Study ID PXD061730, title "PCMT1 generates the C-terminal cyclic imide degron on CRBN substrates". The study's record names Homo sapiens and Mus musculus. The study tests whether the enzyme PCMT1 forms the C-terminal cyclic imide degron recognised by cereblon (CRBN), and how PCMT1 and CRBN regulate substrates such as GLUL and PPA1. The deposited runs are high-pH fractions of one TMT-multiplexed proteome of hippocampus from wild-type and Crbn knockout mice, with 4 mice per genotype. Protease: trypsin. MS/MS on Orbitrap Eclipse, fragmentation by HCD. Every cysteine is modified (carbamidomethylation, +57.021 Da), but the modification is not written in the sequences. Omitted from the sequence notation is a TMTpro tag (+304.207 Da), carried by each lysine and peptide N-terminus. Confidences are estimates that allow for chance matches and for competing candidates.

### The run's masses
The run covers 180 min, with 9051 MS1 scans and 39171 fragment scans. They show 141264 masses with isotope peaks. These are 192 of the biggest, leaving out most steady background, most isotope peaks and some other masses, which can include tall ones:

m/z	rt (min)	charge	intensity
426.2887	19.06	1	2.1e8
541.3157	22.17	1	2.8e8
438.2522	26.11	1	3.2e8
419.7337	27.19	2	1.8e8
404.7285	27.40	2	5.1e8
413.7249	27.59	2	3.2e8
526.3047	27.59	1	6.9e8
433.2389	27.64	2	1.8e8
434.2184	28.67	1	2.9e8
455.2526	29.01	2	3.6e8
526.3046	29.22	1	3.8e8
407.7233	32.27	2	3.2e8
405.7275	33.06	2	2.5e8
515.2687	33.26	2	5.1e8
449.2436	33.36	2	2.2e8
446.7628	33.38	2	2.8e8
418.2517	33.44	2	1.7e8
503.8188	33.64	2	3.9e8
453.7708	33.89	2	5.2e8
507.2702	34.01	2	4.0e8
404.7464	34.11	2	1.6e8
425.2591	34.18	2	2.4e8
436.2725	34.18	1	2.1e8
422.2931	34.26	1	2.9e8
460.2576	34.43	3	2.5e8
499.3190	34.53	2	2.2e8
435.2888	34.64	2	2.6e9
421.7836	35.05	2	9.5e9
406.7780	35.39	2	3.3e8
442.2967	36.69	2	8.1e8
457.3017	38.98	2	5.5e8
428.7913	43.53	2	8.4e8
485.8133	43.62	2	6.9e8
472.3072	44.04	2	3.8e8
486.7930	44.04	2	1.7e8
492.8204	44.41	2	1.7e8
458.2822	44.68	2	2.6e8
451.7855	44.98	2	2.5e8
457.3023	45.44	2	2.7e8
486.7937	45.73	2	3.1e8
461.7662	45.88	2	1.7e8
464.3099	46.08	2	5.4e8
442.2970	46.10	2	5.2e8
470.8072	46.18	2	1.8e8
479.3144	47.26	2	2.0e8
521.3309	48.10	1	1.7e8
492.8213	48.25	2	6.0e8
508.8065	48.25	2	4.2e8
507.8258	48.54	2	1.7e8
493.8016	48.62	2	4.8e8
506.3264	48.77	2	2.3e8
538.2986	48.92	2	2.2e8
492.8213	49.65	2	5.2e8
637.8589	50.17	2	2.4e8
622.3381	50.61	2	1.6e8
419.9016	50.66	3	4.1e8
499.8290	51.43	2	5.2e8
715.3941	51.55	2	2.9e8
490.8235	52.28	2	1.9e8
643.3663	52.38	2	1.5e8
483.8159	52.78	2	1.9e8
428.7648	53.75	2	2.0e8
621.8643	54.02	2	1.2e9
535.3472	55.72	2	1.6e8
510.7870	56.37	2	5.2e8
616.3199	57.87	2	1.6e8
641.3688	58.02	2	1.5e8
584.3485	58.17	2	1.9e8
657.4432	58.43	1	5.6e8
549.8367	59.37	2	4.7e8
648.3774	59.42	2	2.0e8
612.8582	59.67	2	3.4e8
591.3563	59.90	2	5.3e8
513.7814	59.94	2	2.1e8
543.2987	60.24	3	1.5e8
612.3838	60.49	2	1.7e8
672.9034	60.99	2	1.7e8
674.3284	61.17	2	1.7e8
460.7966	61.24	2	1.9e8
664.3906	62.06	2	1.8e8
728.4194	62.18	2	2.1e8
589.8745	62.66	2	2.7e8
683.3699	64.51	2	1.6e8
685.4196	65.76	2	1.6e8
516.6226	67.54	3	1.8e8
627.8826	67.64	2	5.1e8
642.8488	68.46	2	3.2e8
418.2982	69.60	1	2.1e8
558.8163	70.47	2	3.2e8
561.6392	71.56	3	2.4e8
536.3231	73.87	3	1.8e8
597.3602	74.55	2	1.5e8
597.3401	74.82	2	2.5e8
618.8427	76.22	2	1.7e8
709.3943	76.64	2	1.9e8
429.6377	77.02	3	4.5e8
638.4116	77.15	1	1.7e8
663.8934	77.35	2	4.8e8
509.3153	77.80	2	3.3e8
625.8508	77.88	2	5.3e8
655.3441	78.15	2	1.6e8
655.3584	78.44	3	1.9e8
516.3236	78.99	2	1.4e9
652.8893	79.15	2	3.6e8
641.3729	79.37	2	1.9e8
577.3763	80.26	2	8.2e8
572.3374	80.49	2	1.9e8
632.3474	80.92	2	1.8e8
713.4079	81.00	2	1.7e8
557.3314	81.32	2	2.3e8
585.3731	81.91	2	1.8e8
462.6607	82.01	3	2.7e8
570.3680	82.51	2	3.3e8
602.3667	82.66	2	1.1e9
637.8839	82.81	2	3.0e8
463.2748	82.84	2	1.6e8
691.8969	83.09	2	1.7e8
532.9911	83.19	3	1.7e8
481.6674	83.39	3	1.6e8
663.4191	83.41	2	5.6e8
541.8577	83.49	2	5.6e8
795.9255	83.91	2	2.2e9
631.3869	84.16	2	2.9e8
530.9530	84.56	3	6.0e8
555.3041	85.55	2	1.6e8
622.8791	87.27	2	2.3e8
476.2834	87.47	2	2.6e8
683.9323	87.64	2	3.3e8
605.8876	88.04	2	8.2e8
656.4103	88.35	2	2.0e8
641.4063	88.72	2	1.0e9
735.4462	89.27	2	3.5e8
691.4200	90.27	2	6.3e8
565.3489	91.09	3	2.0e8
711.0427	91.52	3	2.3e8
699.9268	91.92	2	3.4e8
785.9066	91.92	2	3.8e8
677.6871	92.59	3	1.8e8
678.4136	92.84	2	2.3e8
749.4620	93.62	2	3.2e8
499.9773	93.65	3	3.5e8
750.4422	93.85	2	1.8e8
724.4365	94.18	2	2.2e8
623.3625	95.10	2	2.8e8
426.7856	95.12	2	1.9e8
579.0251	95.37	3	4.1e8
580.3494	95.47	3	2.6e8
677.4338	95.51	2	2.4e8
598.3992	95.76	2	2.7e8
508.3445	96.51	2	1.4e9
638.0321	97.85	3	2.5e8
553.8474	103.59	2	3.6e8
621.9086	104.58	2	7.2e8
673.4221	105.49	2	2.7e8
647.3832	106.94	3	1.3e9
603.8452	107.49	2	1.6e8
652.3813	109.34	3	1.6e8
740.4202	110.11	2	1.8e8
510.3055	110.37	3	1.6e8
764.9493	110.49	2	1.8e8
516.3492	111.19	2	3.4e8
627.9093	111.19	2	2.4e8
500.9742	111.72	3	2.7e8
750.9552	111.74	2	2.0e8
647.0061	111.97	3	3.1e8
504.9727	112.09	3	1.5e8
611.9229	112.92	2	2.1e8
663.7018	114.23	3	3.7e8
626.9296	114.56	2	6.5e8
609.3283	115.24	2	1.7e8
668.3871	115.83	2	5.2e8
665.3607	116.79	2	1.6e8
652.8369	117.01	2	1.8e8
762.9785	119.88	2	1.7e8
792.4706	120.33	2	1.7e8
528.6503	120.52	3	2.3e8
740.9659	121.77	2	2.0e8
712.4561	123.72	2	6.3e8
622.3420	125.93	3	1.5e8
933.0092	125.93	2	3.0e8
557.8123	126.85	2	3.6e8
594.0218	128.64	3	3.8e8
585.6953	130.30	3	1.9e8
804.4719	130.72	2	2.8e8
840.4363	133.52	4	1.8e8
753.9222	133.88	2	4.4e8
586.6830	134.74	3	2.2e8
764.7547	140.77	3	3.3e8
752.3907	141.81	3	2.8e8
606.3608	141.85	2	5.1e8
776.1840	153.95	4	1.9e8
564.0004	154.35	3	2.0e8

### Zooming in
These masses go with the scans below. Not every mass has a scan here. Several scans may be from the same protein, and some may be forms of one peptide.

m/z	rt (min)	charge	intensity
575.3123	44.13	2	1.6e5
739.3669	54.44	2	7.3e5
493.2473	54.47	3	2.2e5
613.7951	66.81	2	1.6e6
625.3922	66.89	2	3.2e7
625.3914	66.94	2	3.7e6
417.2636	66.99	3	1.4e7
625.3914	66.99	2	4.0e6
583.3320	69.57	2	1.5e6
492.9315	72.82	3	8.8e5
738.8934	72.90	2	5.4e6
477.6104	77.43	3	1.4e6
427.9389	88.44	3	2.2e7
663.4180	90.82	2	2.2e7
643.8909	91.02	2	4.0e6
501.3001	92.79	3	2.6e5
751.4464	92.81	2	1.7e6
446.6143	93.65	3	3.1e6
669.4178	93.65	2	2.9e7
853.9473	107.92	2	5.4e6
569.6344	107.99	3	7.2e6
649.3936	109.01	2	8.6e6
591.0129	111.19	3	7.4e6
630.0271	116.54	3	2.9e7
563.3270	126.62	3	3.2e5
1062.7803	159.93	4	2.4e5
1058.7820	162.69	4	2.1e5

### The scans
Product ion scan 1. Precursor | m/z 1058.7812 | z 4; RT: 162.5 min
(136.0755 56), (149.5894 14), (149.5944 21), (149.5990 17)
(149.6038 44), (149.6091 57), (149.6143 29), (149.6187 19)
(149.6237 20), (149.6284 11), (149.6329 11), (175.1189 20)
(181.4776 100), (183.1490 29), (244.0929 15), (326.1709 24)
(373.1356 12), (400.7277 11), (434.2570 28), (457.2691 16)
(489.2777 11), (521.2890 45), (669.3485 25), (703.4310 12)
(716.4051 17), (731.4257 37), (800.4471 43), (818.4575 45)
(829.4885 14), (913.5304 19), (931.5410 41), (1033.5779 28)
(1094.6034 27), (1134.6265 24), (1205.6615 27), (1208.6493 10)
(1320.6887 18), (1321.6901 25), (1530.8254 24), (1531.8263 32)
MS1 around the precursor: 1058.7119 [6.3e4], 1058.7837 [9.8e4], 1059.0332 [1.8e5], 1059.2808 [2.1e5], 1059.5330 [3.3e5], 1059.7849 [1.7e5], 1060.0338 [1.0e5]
Candidates:
1. ESPLSLYNEELVSMNVQGDYEPIDATGFININSLR [0.90]
Source protein: Argininosuccinate synthase (Ass1, P16460)
Interpreted peaks: {"immonium Y": 136.0755, "b5": 818.4575, "b2": 521.2890, "b5-H2O": 800.4471, "b6": 931.5410, "b4": 731.4257, "y14 M+1": 1531.8263, "y9": 1033.5779, "b1": 434.2570, "b7": 1094.6034, "y11": 1205.6615, "y12 M+1": 1321.6901, "int(PID)": 326.1709, "y10": 1134.6265, "y14": 1530.8254, "y1": 175.1189, "b6-H2O": 913.5304, "y12": 1320.6887, "y6": 716.4051, "int(NE)": 244.0929, "y7": 829.4885, "int(NEE)": 373.1356, "a4": 703.4310, "y4": 489.2777, "b8": 1208.6493}

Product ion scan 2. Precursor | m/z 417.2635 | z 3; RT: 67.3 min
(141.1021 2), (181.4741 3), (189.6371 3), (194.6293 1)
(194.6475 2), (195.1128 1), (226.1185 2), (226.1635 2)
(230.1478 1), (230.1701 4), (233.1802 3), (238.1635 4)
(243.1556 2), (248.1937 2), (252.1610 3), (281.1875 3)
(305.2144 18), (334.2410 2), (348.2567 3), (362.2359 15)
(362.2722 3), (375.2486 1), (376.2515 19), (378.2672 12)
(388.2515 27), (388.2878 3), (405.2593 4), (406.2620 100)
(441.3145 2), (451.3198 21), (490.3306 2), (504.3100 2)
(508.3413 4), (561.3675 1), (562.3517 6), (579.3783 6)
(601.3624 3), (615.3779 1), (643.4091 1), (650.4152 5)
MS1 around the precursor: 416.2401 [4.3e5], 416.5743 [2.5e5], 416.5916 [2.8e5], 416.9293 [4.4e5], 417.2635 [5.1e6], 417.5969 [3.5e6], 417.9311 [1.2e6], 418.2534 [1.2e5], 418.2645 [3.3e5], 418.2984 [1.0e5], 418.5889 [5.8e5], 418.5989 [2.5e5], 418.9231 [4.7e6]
Candidates:
1. TPPAGAK [0.95]
Source protein: Proteasome adapter and scaffold protein ECM29 (ECPAS, Q5VYK3, Homo sapiens)
Interpreted peaks: {"b1": 406.2620, "y1": 451.3198, "whole tag": 305.2144, "a1": 378.2672, "y3-NH3": 562.3517, "y3": 579.3783, "y4": 650.4152, "y1++": 226.1635, "int(PAG)": 226.1185, "int(PP)": 195.1128, "y3-H2O": 561.3675}

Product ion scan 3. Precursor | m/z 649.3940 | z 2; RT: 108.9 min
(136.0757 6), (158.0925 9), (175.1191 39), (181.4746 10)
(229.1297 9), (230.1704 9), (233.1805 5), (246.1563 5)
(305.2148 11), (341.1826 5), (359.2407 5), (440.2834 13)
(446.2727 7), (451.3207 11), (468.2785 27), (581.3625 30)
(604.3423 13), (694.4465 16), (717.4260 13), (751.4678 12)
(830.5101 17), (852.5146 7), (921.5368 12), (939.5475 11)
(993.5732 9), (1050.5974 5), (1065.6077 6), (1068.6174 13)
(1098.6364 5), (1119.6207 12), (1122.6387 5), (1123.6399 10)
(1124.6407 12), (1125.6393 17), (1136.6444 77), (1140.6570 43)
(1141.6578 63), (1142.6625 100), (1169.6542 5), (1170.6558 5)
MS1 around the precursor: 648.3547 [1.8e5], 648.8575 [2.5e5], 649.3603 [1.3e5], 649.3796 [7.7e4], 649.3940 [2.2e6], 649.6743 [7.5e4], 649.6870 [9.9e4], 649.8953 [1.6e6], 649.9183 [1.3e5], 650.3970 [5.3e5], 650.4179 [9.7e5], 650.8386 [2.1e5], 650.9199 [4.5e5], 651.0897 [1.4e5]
Candidates:
1. YLLGTSLAR [0.99]
Source protein: Argininosuccinate synthase (Ass1, P16460)
Interpreted peaks: {"y1": 175.1191, "b2": 581.3625, "b1": 468.2785, "y8": 830.5101, "b3": 694.4465, "y6": 604.3423, "a1": 440.2834, "y7": 717.4260, "b4": 751.4678, "b6-H2O": 921.5368, "b6": 939.5475, "whole tag": 305.2148, "y2-NH3": 229.1297, "y1-NH3": 158.0925, "y4": 446.2727, "b5": 852.5146, "immonium Y": 136.0757, "y3": 359.2407, "y2": 246.1563}

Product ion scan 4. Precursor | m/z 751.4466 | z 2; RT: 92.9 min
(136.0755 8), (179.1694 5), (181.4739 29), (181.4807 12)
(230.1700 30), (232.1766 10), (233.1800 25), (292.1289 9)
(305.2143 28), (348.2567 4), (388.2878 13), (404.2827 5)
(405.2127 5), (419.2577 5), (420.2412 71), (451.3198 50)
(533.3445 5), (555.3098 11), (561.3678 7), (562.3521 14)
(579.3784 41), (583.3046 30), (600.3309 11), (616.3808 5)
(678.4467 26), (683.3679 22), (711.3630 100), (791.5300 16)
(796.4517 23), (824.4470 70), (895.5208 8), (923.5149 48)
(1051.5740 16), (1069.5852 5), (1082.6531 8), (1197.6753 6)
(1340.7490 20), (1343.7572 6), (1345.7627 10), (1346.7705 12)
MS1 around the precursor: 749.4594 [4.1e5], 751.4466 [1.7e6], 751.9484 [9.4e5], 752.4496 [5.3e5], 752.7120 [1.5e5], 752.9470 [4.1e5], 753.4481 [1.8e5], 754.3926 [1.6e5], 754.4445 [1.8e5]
Candidates:
1. DYQLVQK [0.99]
Source protein: Zinc finger ZZ-type and EF-hand domain-containing protein 1 (Zzef1, Q5SSH7)
Interpreted peaks: {"b3": 711.3630, "b1": 420.2412, "b4": 824.4470, "y1": 451.3198, "b5": 923.5149, "y2": 579.3784, "b2": 583.3046, "whole tag": 305.2143, "y3": 678.4467, "a4": 796.4517, "a3": 683.3679, "b6": 1051.5740, "y4": 791.5300, "y2-NH3": 562.3521, "a2": 555.3098, "int(YQ)": 292.1289, "immonium Y": 136.0755, "y6": 1082.6531, "a5": 895.5208, "y2-H2O": 561.3678, "int(YQL)": 405.2127}

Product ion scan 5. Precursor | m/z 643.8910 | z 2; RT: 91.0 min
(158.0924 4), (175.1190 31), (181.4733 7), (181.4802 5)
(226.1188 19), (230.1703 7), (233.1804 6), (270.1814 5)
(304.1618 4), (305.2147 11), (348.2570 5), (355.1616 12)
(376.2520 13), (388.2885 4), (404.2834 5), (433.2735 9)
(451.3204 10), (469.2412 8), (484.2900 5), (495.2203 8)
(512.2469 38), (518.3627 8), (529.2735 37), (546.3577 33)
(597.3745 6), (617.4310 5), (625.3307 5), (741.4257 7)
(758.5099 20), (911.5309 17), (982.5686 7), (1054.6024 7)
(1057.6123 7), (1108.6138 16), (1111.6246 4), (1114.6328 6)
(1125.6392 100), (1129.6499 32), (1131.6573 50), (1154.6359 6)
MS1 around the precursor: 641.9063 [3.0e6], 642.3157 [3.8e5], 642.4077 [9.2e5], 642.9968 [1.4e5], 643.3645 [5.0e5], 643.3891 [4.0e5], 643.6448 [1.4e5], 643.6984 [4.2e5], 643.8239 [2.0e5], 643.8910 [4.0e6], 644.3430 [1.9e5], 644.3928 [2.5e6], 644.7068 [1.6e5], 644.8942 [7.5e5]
Candidates:
1. AGLVIPQER [0.99]
Source protein: Large ribosomal subunit protein mL45 (Mrpl45, Q9D0Q7)
Interpreted peaks: {"y4-NH3": 512.2469, "y4": 529.2735, "b3": 546.3577, "y1": 175.1190, "b5": 758.5099, "y8": 911.5309, "b1": 376.2520, "int(PQE)": 355.1616, "whole tag": 305.2147, "b2": 433.2735, "a3": 518.3627, "y6": 741.4257, "y5-NH3": 625.3307, "int(GLV)": 270.1814, "a1": 348.2570, "y1-NH3": 158.0924, "y2": 304.1618}

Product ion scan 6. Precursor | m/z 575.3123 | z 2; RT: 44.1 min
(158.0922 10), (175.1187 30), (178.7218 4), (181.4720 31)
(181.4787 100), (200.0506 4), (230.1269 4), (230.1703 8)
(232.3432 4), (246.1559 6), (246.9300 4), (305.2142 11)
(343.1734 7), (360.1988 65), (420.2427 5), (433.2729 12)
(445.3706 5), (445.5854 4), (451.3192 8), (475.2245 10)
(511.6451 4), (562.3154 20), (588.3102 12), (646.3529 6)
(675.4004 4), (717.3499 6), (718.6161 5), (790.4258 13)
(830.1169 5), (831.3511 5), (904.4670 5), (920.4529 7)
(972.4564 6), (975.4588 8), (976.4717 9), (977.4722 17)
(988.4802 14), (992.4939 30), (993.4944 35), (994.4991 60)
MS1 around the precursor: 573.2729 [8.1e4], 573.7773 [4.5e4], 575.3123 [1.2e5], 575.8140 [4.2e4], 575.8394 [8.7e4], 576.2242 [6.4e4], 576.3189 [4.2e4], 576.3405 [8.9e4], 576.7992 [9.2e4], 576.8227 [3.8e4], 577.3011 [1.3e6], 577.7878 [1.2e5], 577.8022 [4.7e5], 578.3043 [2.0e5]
Candidates:
1. QEIDNAR [0.99]
Source protein: Homer protein homolog 1 (Homer1, Q9Z2Y3)
Interpreted peaks: {"y3": 360.1988, "y1": 175.1187, "b2": 562.3154, "b4": 790.4258, "b1": 433.2729, "y5": 588.3102, "whole tag": 305.2142, "y4": 475.2245, "y1-NH3": 158.0922, "y3-NH3": 343.1734, "y6": 717.3499, "y2": 246.1559, "b5": 904.4670, "b3": 675.4004}

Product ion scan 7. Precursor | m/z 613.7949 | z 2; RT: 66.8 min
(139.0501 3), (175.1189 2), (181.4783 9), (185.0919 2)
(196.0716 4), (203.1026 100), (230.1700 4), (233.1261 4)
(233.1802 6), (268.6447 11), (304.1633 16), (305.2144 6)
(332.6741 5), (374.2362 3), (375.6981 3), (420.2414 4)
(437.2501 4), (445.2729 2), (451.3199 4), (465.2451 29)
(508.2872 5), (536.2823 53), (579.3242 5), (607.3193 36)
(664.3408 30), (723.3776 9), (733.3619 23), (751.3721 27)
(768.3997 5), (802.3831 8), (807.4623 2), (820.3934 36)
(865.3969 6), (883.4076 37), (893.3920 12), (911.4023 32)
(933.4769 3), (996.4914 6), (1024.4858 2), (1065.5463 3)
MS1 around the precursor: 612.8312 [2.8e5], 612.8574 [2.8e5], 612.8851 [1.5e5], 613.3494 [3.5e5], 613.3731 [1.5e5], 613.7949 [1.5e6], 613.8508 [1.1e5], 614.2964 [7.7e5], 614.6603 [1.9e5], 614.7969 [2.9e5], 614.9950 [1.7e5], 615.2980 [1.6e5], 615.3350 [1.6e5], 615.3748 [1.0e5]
Candidates:
1. CAAGSCIPS [0.99]
Source protein: Membrane protein MLC1 (Mlc1, Q8VHK5)
Interpreted peaks: {"y2": 203.1026, "b2": 536.2823, "a6": 883.4076, "b3": 607.3193, "b6": 911.4023, "b4": 664.3408, "b1": 465.2451, "b5": 751.3721, "b5-H2O": 733.3619, "b6-H2O": 893.3920, "a5": 723.3776, "whole tag": 305.2144, "a7": 996.4914, "a3": 579.3242, "a2": 508.2872, "a1": 437.2501, "b7": 1024.4858, "y2-H2O": 185.0919}

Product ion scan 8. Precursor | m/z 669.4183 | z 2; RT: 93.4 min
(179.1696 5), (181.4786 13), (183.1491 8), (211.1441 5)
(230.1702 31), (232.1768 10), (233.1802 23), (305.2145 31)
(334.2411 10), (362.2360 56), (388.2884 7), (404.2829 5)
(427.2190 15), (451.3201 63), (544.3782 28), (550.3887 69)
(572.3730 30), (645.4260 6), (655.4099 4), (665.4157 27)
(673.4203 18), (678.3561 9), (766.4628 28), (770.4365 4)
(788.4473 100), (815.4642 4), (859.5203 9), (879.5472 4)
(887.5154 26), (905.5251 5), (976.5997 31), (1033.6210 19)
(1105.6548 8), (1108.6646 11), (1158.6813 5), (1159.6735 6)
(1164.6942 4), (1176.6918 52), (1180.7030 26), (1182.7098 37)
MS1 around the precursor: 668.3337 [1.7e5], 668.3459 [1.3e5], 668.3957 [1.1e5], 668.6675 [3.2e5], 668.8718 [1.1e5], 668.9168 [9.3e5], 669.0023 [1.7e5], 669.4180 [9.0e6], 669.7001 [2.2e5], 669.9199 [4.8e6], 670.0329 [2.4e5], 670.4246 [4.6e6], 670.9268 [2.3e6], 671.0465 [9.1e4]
Candidates:
1. GPLTDVK [0.99]
Source protein: Coiled-coil-helix-coiled-coil-helix domain containing 6 (Chchd6, E9Q4M4)
Interpreted peaks: {"b5": 788.4473, "y2": 550.3887, "y1": 451.3201, "b1": 362.2360, "whole tag": 305.2145, "y6": 976.5997, "b3": 572.3730, "a3": 544.3782, "y4": 766.4628, "y3": 665.4157, "b6": 887.5154, "b4": 673.4203, "int(PLTD)": 427.2190, "a1": 334.2411, "a6": 859.5203, "int(PL-CO)": 183.1491, "a4": 645.4260, "int(PL)": 211.1441, "y5": 879.5472, "b5-H2O": 770.4365, "b4-H2O": 655.4099}

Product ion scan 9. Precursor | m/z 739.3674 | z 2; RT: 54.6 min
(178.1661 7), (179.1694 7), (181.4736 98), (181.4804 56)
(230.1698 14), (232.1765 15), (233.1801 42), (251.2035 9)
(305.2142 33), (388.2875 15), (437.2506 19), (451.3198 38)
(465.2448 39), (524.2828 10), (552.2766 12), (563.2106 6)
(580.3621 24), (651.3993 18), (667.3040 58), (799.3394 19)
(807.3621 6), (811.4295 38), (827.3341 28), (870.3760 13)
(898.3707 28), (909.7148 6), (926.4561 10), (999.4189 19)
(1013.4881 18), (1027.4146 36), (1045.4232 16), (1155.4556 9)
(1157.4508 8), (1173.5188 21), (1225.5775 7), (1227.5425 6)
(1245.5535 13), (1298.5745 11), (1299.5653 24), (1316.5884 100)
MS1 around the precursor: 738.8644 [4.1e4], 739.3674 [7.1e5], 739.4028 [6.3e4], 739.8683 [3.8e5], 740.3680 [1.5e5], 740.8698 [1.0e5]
Candidates:
1. CSDCAEK [0.99]
Source protein: Short transient receptor potential channel 3 (Trpc3, Q9QZC1)
Interpreted peaks: {"b3": 667.3040, "b1": 465.2448, "y1": 451.3198, "y4": 811.4295, "b6": 1027.4146, "whole tag": 305.2142, "b5": 898.3707, "b4": 827.3341, "y2": 580.3621, "a4": 799.3394, "a6": 999.4189, "a1": 437.2506, "y6": 1013.4881, "y3": 651.3993, "a5": 870.3760, "b2": 552.2766, "y5": 926.4561, "a2": 524.2828}

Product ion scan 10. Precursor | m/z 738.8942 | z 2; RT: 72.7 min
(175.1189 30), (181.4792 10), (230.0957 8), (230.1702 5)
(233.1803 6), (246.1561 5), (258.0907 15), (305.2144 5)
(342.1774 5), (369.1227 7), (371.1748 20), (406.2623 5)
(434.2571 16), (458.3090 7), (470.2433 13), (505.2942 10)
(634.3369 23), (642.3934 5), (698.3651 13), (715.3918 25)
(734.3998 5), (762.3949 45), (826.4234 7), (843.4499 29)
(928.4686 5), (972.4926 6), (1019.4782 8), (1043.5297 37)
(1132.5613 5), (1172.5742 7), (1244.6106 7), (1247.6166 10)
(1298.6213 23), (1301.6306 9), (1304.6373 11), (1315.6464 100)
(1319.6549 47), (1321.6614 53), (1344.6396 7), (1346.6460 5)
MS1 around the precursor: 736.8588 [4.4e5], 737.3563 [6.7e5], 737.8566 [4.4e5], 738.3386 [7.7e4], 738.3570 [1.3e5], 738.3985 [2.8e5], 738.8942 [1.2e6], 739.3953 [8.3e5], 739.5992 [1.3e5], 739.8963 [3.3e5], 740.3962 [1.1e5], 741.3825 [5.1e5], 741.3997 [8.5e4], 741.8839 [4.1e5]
Candidates:
1. EAEQPCLVAR [0.99]
Source protein: Opioid growth factor receptor (Ogfr, Q99PG2)
Interpreted peaks: {"b4": 762.3949, "y9": 1043.5297, "y1": 175.1189, "y7": 843.4499, "y6": 715.3918, "b3": 634.3369, "int(PCL)": 371.1748, "b1": 434.2571, "int(PC)": 258.0907, "y6-NH3": 698.3651, "int(PCLV)": 470.2433, "b2": 505.2942, "int(PC-CO)": 230.0957, "b6": 1019.4782, "y7-NH3": 826.4234, "y4": 458.3090, "y8": 972.4926, "whole tag": 305.2144, "a1": 406.2623, "y2": 246.1561, "a4": 734.3998, "b7": 1132.5613}

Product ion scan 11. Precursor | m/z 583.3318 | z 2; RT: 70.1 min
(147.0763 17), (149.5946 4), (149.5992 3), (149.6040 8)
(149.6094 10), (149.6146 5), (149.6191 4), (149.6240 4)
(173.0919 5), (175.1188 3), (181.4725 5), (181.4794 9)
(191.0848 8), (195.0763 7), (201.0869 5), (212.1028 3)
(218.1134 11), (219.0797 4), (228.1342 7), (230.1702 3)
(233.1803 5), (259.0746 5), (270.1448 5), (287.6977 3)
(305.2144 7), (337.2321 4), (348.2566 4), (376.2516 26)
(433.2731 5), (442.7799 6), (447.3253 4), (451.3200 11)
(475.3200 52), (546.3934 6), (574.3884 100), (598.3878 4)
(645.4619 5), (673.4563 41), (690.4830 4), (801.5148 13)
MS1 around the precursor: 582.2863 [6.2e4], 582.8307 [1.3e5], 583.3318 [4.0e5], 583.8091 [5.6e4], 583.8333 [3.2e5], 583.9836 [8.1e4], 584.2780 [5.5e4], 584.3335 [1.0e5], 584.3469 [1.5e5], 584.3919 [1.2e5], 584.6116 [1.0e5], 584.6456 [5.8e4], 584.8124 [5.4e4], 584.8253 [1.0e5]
Candidates:
1. AVVVQM(ox)AQ [0.99]
Source protein: Membrane protein MLC1 (Mlc1, Q8VHK5)
Interpreted peaks: {"b3": 574.3884, "b2": 475.3200, "b4": 673.4563, "b1": 376.2516, "y1": 147.0763, "b5": 801.5148, "y2": 218.1134, "int(M(ox)A-CO)": 191.0848, "int(VQ)": 228.1342, "whole tag": 305.2144, "a3": 546.3934, "a4": 645.4619, "y2-NH3": 201.0869, "a1": 348.2566, "int(M(ox)A)": 219.0797, "a2": 447.3253}

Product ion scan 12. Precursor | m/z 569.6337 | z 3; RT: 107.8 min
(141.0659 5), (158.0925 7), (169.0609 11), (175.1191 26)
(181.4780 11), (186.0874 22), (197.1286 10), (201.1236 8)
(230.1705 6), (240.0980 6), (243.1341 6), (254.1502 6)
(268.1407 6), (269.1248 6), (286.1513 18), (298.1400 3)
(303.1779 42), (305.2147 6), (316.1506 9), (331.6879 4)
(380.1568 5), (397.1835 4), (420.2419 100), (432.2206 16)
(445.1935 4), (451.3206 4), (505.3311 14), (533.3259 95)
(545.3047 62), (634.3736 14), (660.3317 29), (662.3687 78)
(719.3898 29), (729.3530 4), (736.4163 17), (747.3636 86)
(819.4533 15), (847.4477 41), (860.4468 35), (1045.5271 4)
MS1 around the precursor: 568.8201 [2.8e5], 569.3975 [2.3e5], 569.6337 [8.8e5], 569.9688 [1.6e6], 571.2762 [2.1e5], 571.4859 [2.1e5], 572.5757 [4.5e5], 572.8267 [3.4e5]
Candidates:
1. DLEGQLSDLEQR [0.99]
Source protein: Homer protein homolog 1 (Homer1, Q9Z2Y3)
Interpreted peaks: {"b1": 420.2419, "b2": 533.3259, "y6": 747.3636, "b3": 662.3687, "y4": 545.3047, "y2": 303.1779, "b5": 847.4477, "y7": 860.4468, "y5": 660.3317, "b4": 719.3898, "y1": 175.1191, "int(GQ)": 186.0874, "y2-NH3": 286.1513, "y3": 432.2206, "a5": 819.4533, "a2": 505.3311, "a3": 634.3736, "int(LSD)": 316.1506, "int(LS)": 201.1236, "y1-NH3": 158.0925, "int(LE)": 243.1341, "whole tag": 305.2147, "y9": 1045.5271, "int(SDLE)": 445.1935, "y6-H2O": 729.3530, "int(LSD-H2O)": 298.1400}

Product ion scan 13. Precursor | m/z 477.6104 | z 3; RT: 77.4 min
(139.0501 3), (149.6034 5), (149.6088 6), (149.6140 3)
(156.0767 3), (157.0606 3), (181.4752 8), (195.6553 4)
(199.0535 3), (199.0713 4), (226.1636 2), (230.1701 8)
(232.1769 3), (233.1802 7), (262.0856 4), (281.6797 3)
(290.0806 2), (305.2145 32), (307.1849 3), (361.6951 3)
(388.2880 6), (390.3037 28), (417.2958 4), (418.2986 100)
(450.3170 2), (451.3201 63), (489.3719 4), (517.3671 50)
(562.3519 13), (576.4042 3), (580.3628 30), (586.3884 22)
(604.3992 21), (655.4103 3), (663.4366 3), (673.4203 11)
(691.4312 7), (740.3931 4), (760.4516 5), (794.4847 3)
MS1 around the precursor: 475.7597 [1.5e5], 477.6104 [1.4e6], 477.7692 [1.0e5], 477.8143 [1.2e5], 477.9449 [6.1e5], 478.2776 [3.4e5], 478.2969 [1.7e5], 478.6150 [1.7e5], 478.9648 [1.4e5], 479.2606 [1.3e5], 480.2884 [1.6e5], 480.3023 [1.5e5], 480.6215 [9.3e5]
Candidates:
1. IVSSCEK [0.99]
Source protein: Dipeptidyl peptidase 9 (Dpp9, Q8BVG4)
Interpreted peaks: {"b1": 418.2986, "y1": 451.3201, "b2": 517.3671, "whole tag": 305.2145, "y2": 580.3628, "a1": 390.3037, "b3-H2O": 586.3884, "b3": 604.3992, "y2-H2O": 562.3519, "b4-H2O": 673.4203, "b4": 691.4312, "y3": 740.3931, "int(CE-CO)": 262.0856, "a2": 489.3719, "y3-H2O++": 361.6951, "y2-H2O++": 281.6797, "a4": 663.4366, "a3": 576.4042, "int(CE)": 290.0806, "y1++": 226.1636}

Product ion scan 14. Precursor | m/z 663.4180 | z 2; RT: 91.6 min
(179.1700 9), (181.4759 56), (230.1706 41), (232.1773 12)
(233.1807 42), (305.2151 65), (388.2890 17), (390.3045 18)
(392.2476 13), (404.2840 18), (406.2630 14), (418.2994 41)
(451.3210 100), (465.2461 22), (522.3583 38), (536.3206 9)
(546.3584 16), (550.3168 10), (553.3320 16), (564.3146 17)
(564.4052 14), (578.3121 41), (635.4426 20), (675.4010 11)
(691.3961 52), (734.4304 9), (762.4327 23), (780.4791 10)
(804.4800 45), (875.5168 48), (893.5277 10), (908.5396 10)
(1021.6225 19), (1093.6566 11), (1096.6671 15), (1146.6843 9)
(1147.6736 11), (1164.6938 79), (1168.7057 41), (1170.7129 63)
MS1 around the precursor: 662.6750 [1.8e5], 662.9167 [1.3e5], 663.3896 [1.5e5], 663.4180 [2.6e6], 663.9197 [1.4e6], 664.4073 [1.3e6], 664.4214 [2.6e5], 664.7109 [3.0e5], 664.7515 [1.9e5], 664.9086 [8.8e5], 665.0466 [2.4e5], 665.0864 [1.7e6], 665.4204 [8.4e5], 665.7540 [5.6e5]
Candidates:
1. VSLAEAK [0.45]
2. SGELLAK [0.25]
Another sequence also explains some of the peaks.
Source protein: Divergent protein kinase domain 1B (Dipk1b, Q99ML4), if the peptide is right
Interpreted peaks for the first candidate: {"y1": 451.3210, "whole tag": 305.2151, "b6": 875.5168, "b5": 804.4800, "y2": 522.3583, "b1": 404.2840}

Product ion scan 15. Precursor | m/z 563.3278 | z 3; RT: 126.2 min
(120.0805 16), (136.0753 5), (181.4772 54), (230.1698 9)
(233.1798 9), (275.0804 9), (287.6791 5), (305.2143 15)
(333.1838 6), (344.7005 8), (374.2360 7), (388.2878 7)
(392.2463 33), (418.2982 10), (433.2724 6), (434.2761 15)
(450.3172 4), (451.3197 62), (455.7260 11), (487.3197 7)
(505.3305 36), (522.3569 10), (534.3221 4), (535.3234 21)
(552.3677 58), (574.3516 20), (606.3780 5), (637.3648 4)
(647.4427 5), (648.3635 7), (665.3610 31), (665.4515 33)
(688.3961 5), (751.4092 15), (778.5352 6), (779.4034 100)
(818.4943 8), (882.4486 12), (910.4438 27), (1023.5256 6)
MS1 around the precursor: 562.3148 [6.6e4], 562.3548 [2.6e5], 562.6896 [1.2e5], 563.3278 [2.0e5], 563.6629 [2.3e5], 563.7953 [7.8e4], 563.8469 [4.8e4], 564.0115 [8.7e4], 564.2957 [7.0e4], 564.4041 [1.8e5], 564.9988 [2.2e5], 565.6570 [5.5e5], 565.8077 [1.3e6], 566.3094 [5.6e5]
Candidates:
1. SICNMLLTK [0.99]
Source protein: G protein-coupled receptor kinase 5 (Grk5, Q8VEB1)
Interpreted peaks: {"b4": 779.4034, "y1": 451.3197, "y2": 552.3677, "b2": 505.3305, "b1": 392.2463, "y3": 665.4515, "b3": 665.3610, "b5": 910.4438, "whole tag": 305.2143, "a4": 751.4092, "a5": 882.4486, "int(CN)": 275.0804, "b2-H2O": 487.3197, "b6": 1023.5256, "y4": 778.5352, "y3-H2O": 647.4427, "a3": 637.3648}

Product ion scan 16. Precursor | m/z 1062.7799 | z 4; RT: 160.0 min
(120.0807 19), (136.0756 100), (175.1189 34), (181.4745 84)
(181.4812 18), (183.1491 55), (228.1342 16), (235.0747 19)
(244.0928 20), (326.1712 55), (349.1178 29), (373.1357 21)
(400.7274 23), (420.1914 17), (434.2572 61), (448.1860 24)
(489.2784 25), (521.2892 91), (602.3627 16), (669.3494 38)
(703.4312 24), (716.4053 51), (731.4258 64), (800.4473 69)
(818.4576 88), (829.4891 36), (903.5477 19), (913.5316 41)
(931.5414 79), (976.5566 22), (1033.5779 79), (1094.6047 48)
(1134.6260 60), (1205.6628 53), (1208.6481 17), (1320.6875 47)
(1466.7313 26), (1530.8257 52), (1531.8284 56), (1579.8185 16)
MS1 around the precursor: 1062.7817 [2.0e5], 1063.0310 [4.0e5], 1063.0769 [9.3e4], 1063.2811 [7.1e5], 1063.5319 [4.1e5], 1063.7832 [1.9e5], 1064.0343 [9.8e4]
Compared with scan 1, this peptide measures about 15.99 Da heavier. The peaks in common include that scan's y4, y6, y7, y9, y10, y11, y12 and y14.
Candidates:
1. ESPLSLYNEELVSM(ox)NVQGDYEPIDATGFININSLR [0.99]
Source protein: Argininosuccinate synthase (Ass1, P16460)
Interpreted peaks: {"immonium Y": 136.0756, "b2": 521.2892, "b5": 818.4576, "y9": 1033.5779, "b6": 931.5414, "b5-H2O": 800.4473, "b4": 731.4258, "b1": 434.2572, "y10": 1134.6260, "y14 M+1": 1531.8284, "int(PID)": 326.1712, "y11": 1205.6628, "y14": 1530.8257, "y6": 716.4053, "b7": 1094.6047, "y12": 1320.6875, "b6-H2O": 913.5316, "y7": 829.4891, "y1": 175.1189, "int(SM(ox)N)": 349.1178, "b10": 1466.7313, "y4": 489.2784, "a4": 703.4312, "int(VSM(ox)N)": 448.1860, "y8": 976.5566, "int(NEE)": 373.1357, "int(NE)": 244.0928, "int(SM(ox))": 235.0747, "a6": 903.5477, "immonium F": 120.0807, "b8": 1208.6481, "b11": 1579.8185, "int(VQ)": 228.1342, "y5": 602.3627}

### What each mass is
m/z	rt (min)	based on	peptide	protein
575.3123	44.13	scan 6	QEIDNAR	Homer1
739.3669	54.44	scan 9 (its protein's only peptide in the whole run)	CSDCAEK	Trpc3 (rests on one peptide)
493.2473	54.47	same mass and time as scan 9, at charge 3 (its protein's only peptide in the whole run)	CSDCAEK	Trpc3 (rests on one peptide)
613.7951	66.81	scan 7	CAAGSCIPS	Mlc1
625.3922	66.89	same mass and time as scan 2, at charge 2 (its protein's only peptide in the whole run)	TPPAGAK	ECPAS (rests on one peptide)
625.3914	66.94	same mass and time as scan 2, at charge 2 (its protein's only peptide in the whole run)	TPPAGAK	ECPAS (rests on one peptide)
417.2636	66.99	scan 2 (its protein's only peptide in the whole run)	TPPAGAK	ECPAS (rests on one peptide)
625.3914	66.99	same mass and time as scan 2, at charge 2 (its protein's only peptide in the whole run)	TPPAGAK	ECPAS (rests on one peptide)
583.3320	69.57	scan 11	AVVVQM(ox)AQ	Mlc1
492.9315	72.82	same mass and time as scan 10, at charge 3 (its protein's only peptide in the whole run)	EAEQPCLVAR	Ogfr (rests on one peptide)
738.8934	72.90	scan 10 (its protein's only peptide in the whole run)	EAEQPCLVAR	Ogfr (rests on one peptide)
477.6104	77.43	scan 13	IVSSCEK	Dpp9
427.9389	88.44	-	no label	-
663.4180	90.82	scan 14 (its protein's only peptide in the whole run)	VSLAEAK (only a guess)	Dipk1b, if the peptide is right (rests on one peptide)
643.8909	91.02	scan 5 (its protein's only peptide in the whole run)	AGLVIPQER	Mrpl45 (rests on one peptide)
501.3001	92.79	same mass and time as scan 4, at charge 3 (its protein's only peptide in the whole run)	DYQLVQK	Zzef1 (rests on one peptide)
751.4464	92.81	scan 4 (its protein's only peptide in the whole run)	DYQLVQK	Zzef1 (rests on one peptide)
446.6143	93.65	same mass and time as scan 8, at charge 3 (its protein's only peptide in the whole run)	GPLTDVK	Chchd6 (rests on one peptide)
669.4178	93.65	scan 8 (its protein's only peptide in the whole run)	GPLTDVK	Chchd6 (rests on one peptide)
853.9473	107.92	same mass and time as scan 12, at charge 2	DLEGQLSDLEQR	Homer1
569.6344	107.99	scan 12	DLEGQLSDLEQR	Homer1
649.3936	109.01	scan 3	YLLGTSLAR	Ass1
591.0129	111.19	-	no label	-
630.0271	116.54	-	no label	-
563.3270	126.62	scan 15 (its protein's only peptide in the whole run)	SICNMLLTK	Grk5 (rests on one peptide)
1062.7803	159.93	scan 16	ESPLSLYNEELVSM(ox)NVQGDYEPIDATGFININSLR	Ass1
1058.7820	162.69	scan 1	ESPLSLYNEELVSMNVQGDYEPIDATGFININSLR	Ass1

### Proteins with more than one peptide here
- Scans 1, 3 and 16: 2 peptides of Argininosuccinate synthase (Ass1, P16460). These scans cover residues 87-95 and 364-398 of its 412 residues.
- Scans 6 and 12: 2 peptides of Homer protein homolog 1 (Homer1, Q9Z2Y3). These scans cover residues 284-290 and 312-323 of its 366 residues.
- Scans 7 and 11: 2 peptides of Membrane protein MLC1 (Mlc1, Q8VHK5). These scans cover residues 91-99 and 375-382 of its 382 residues.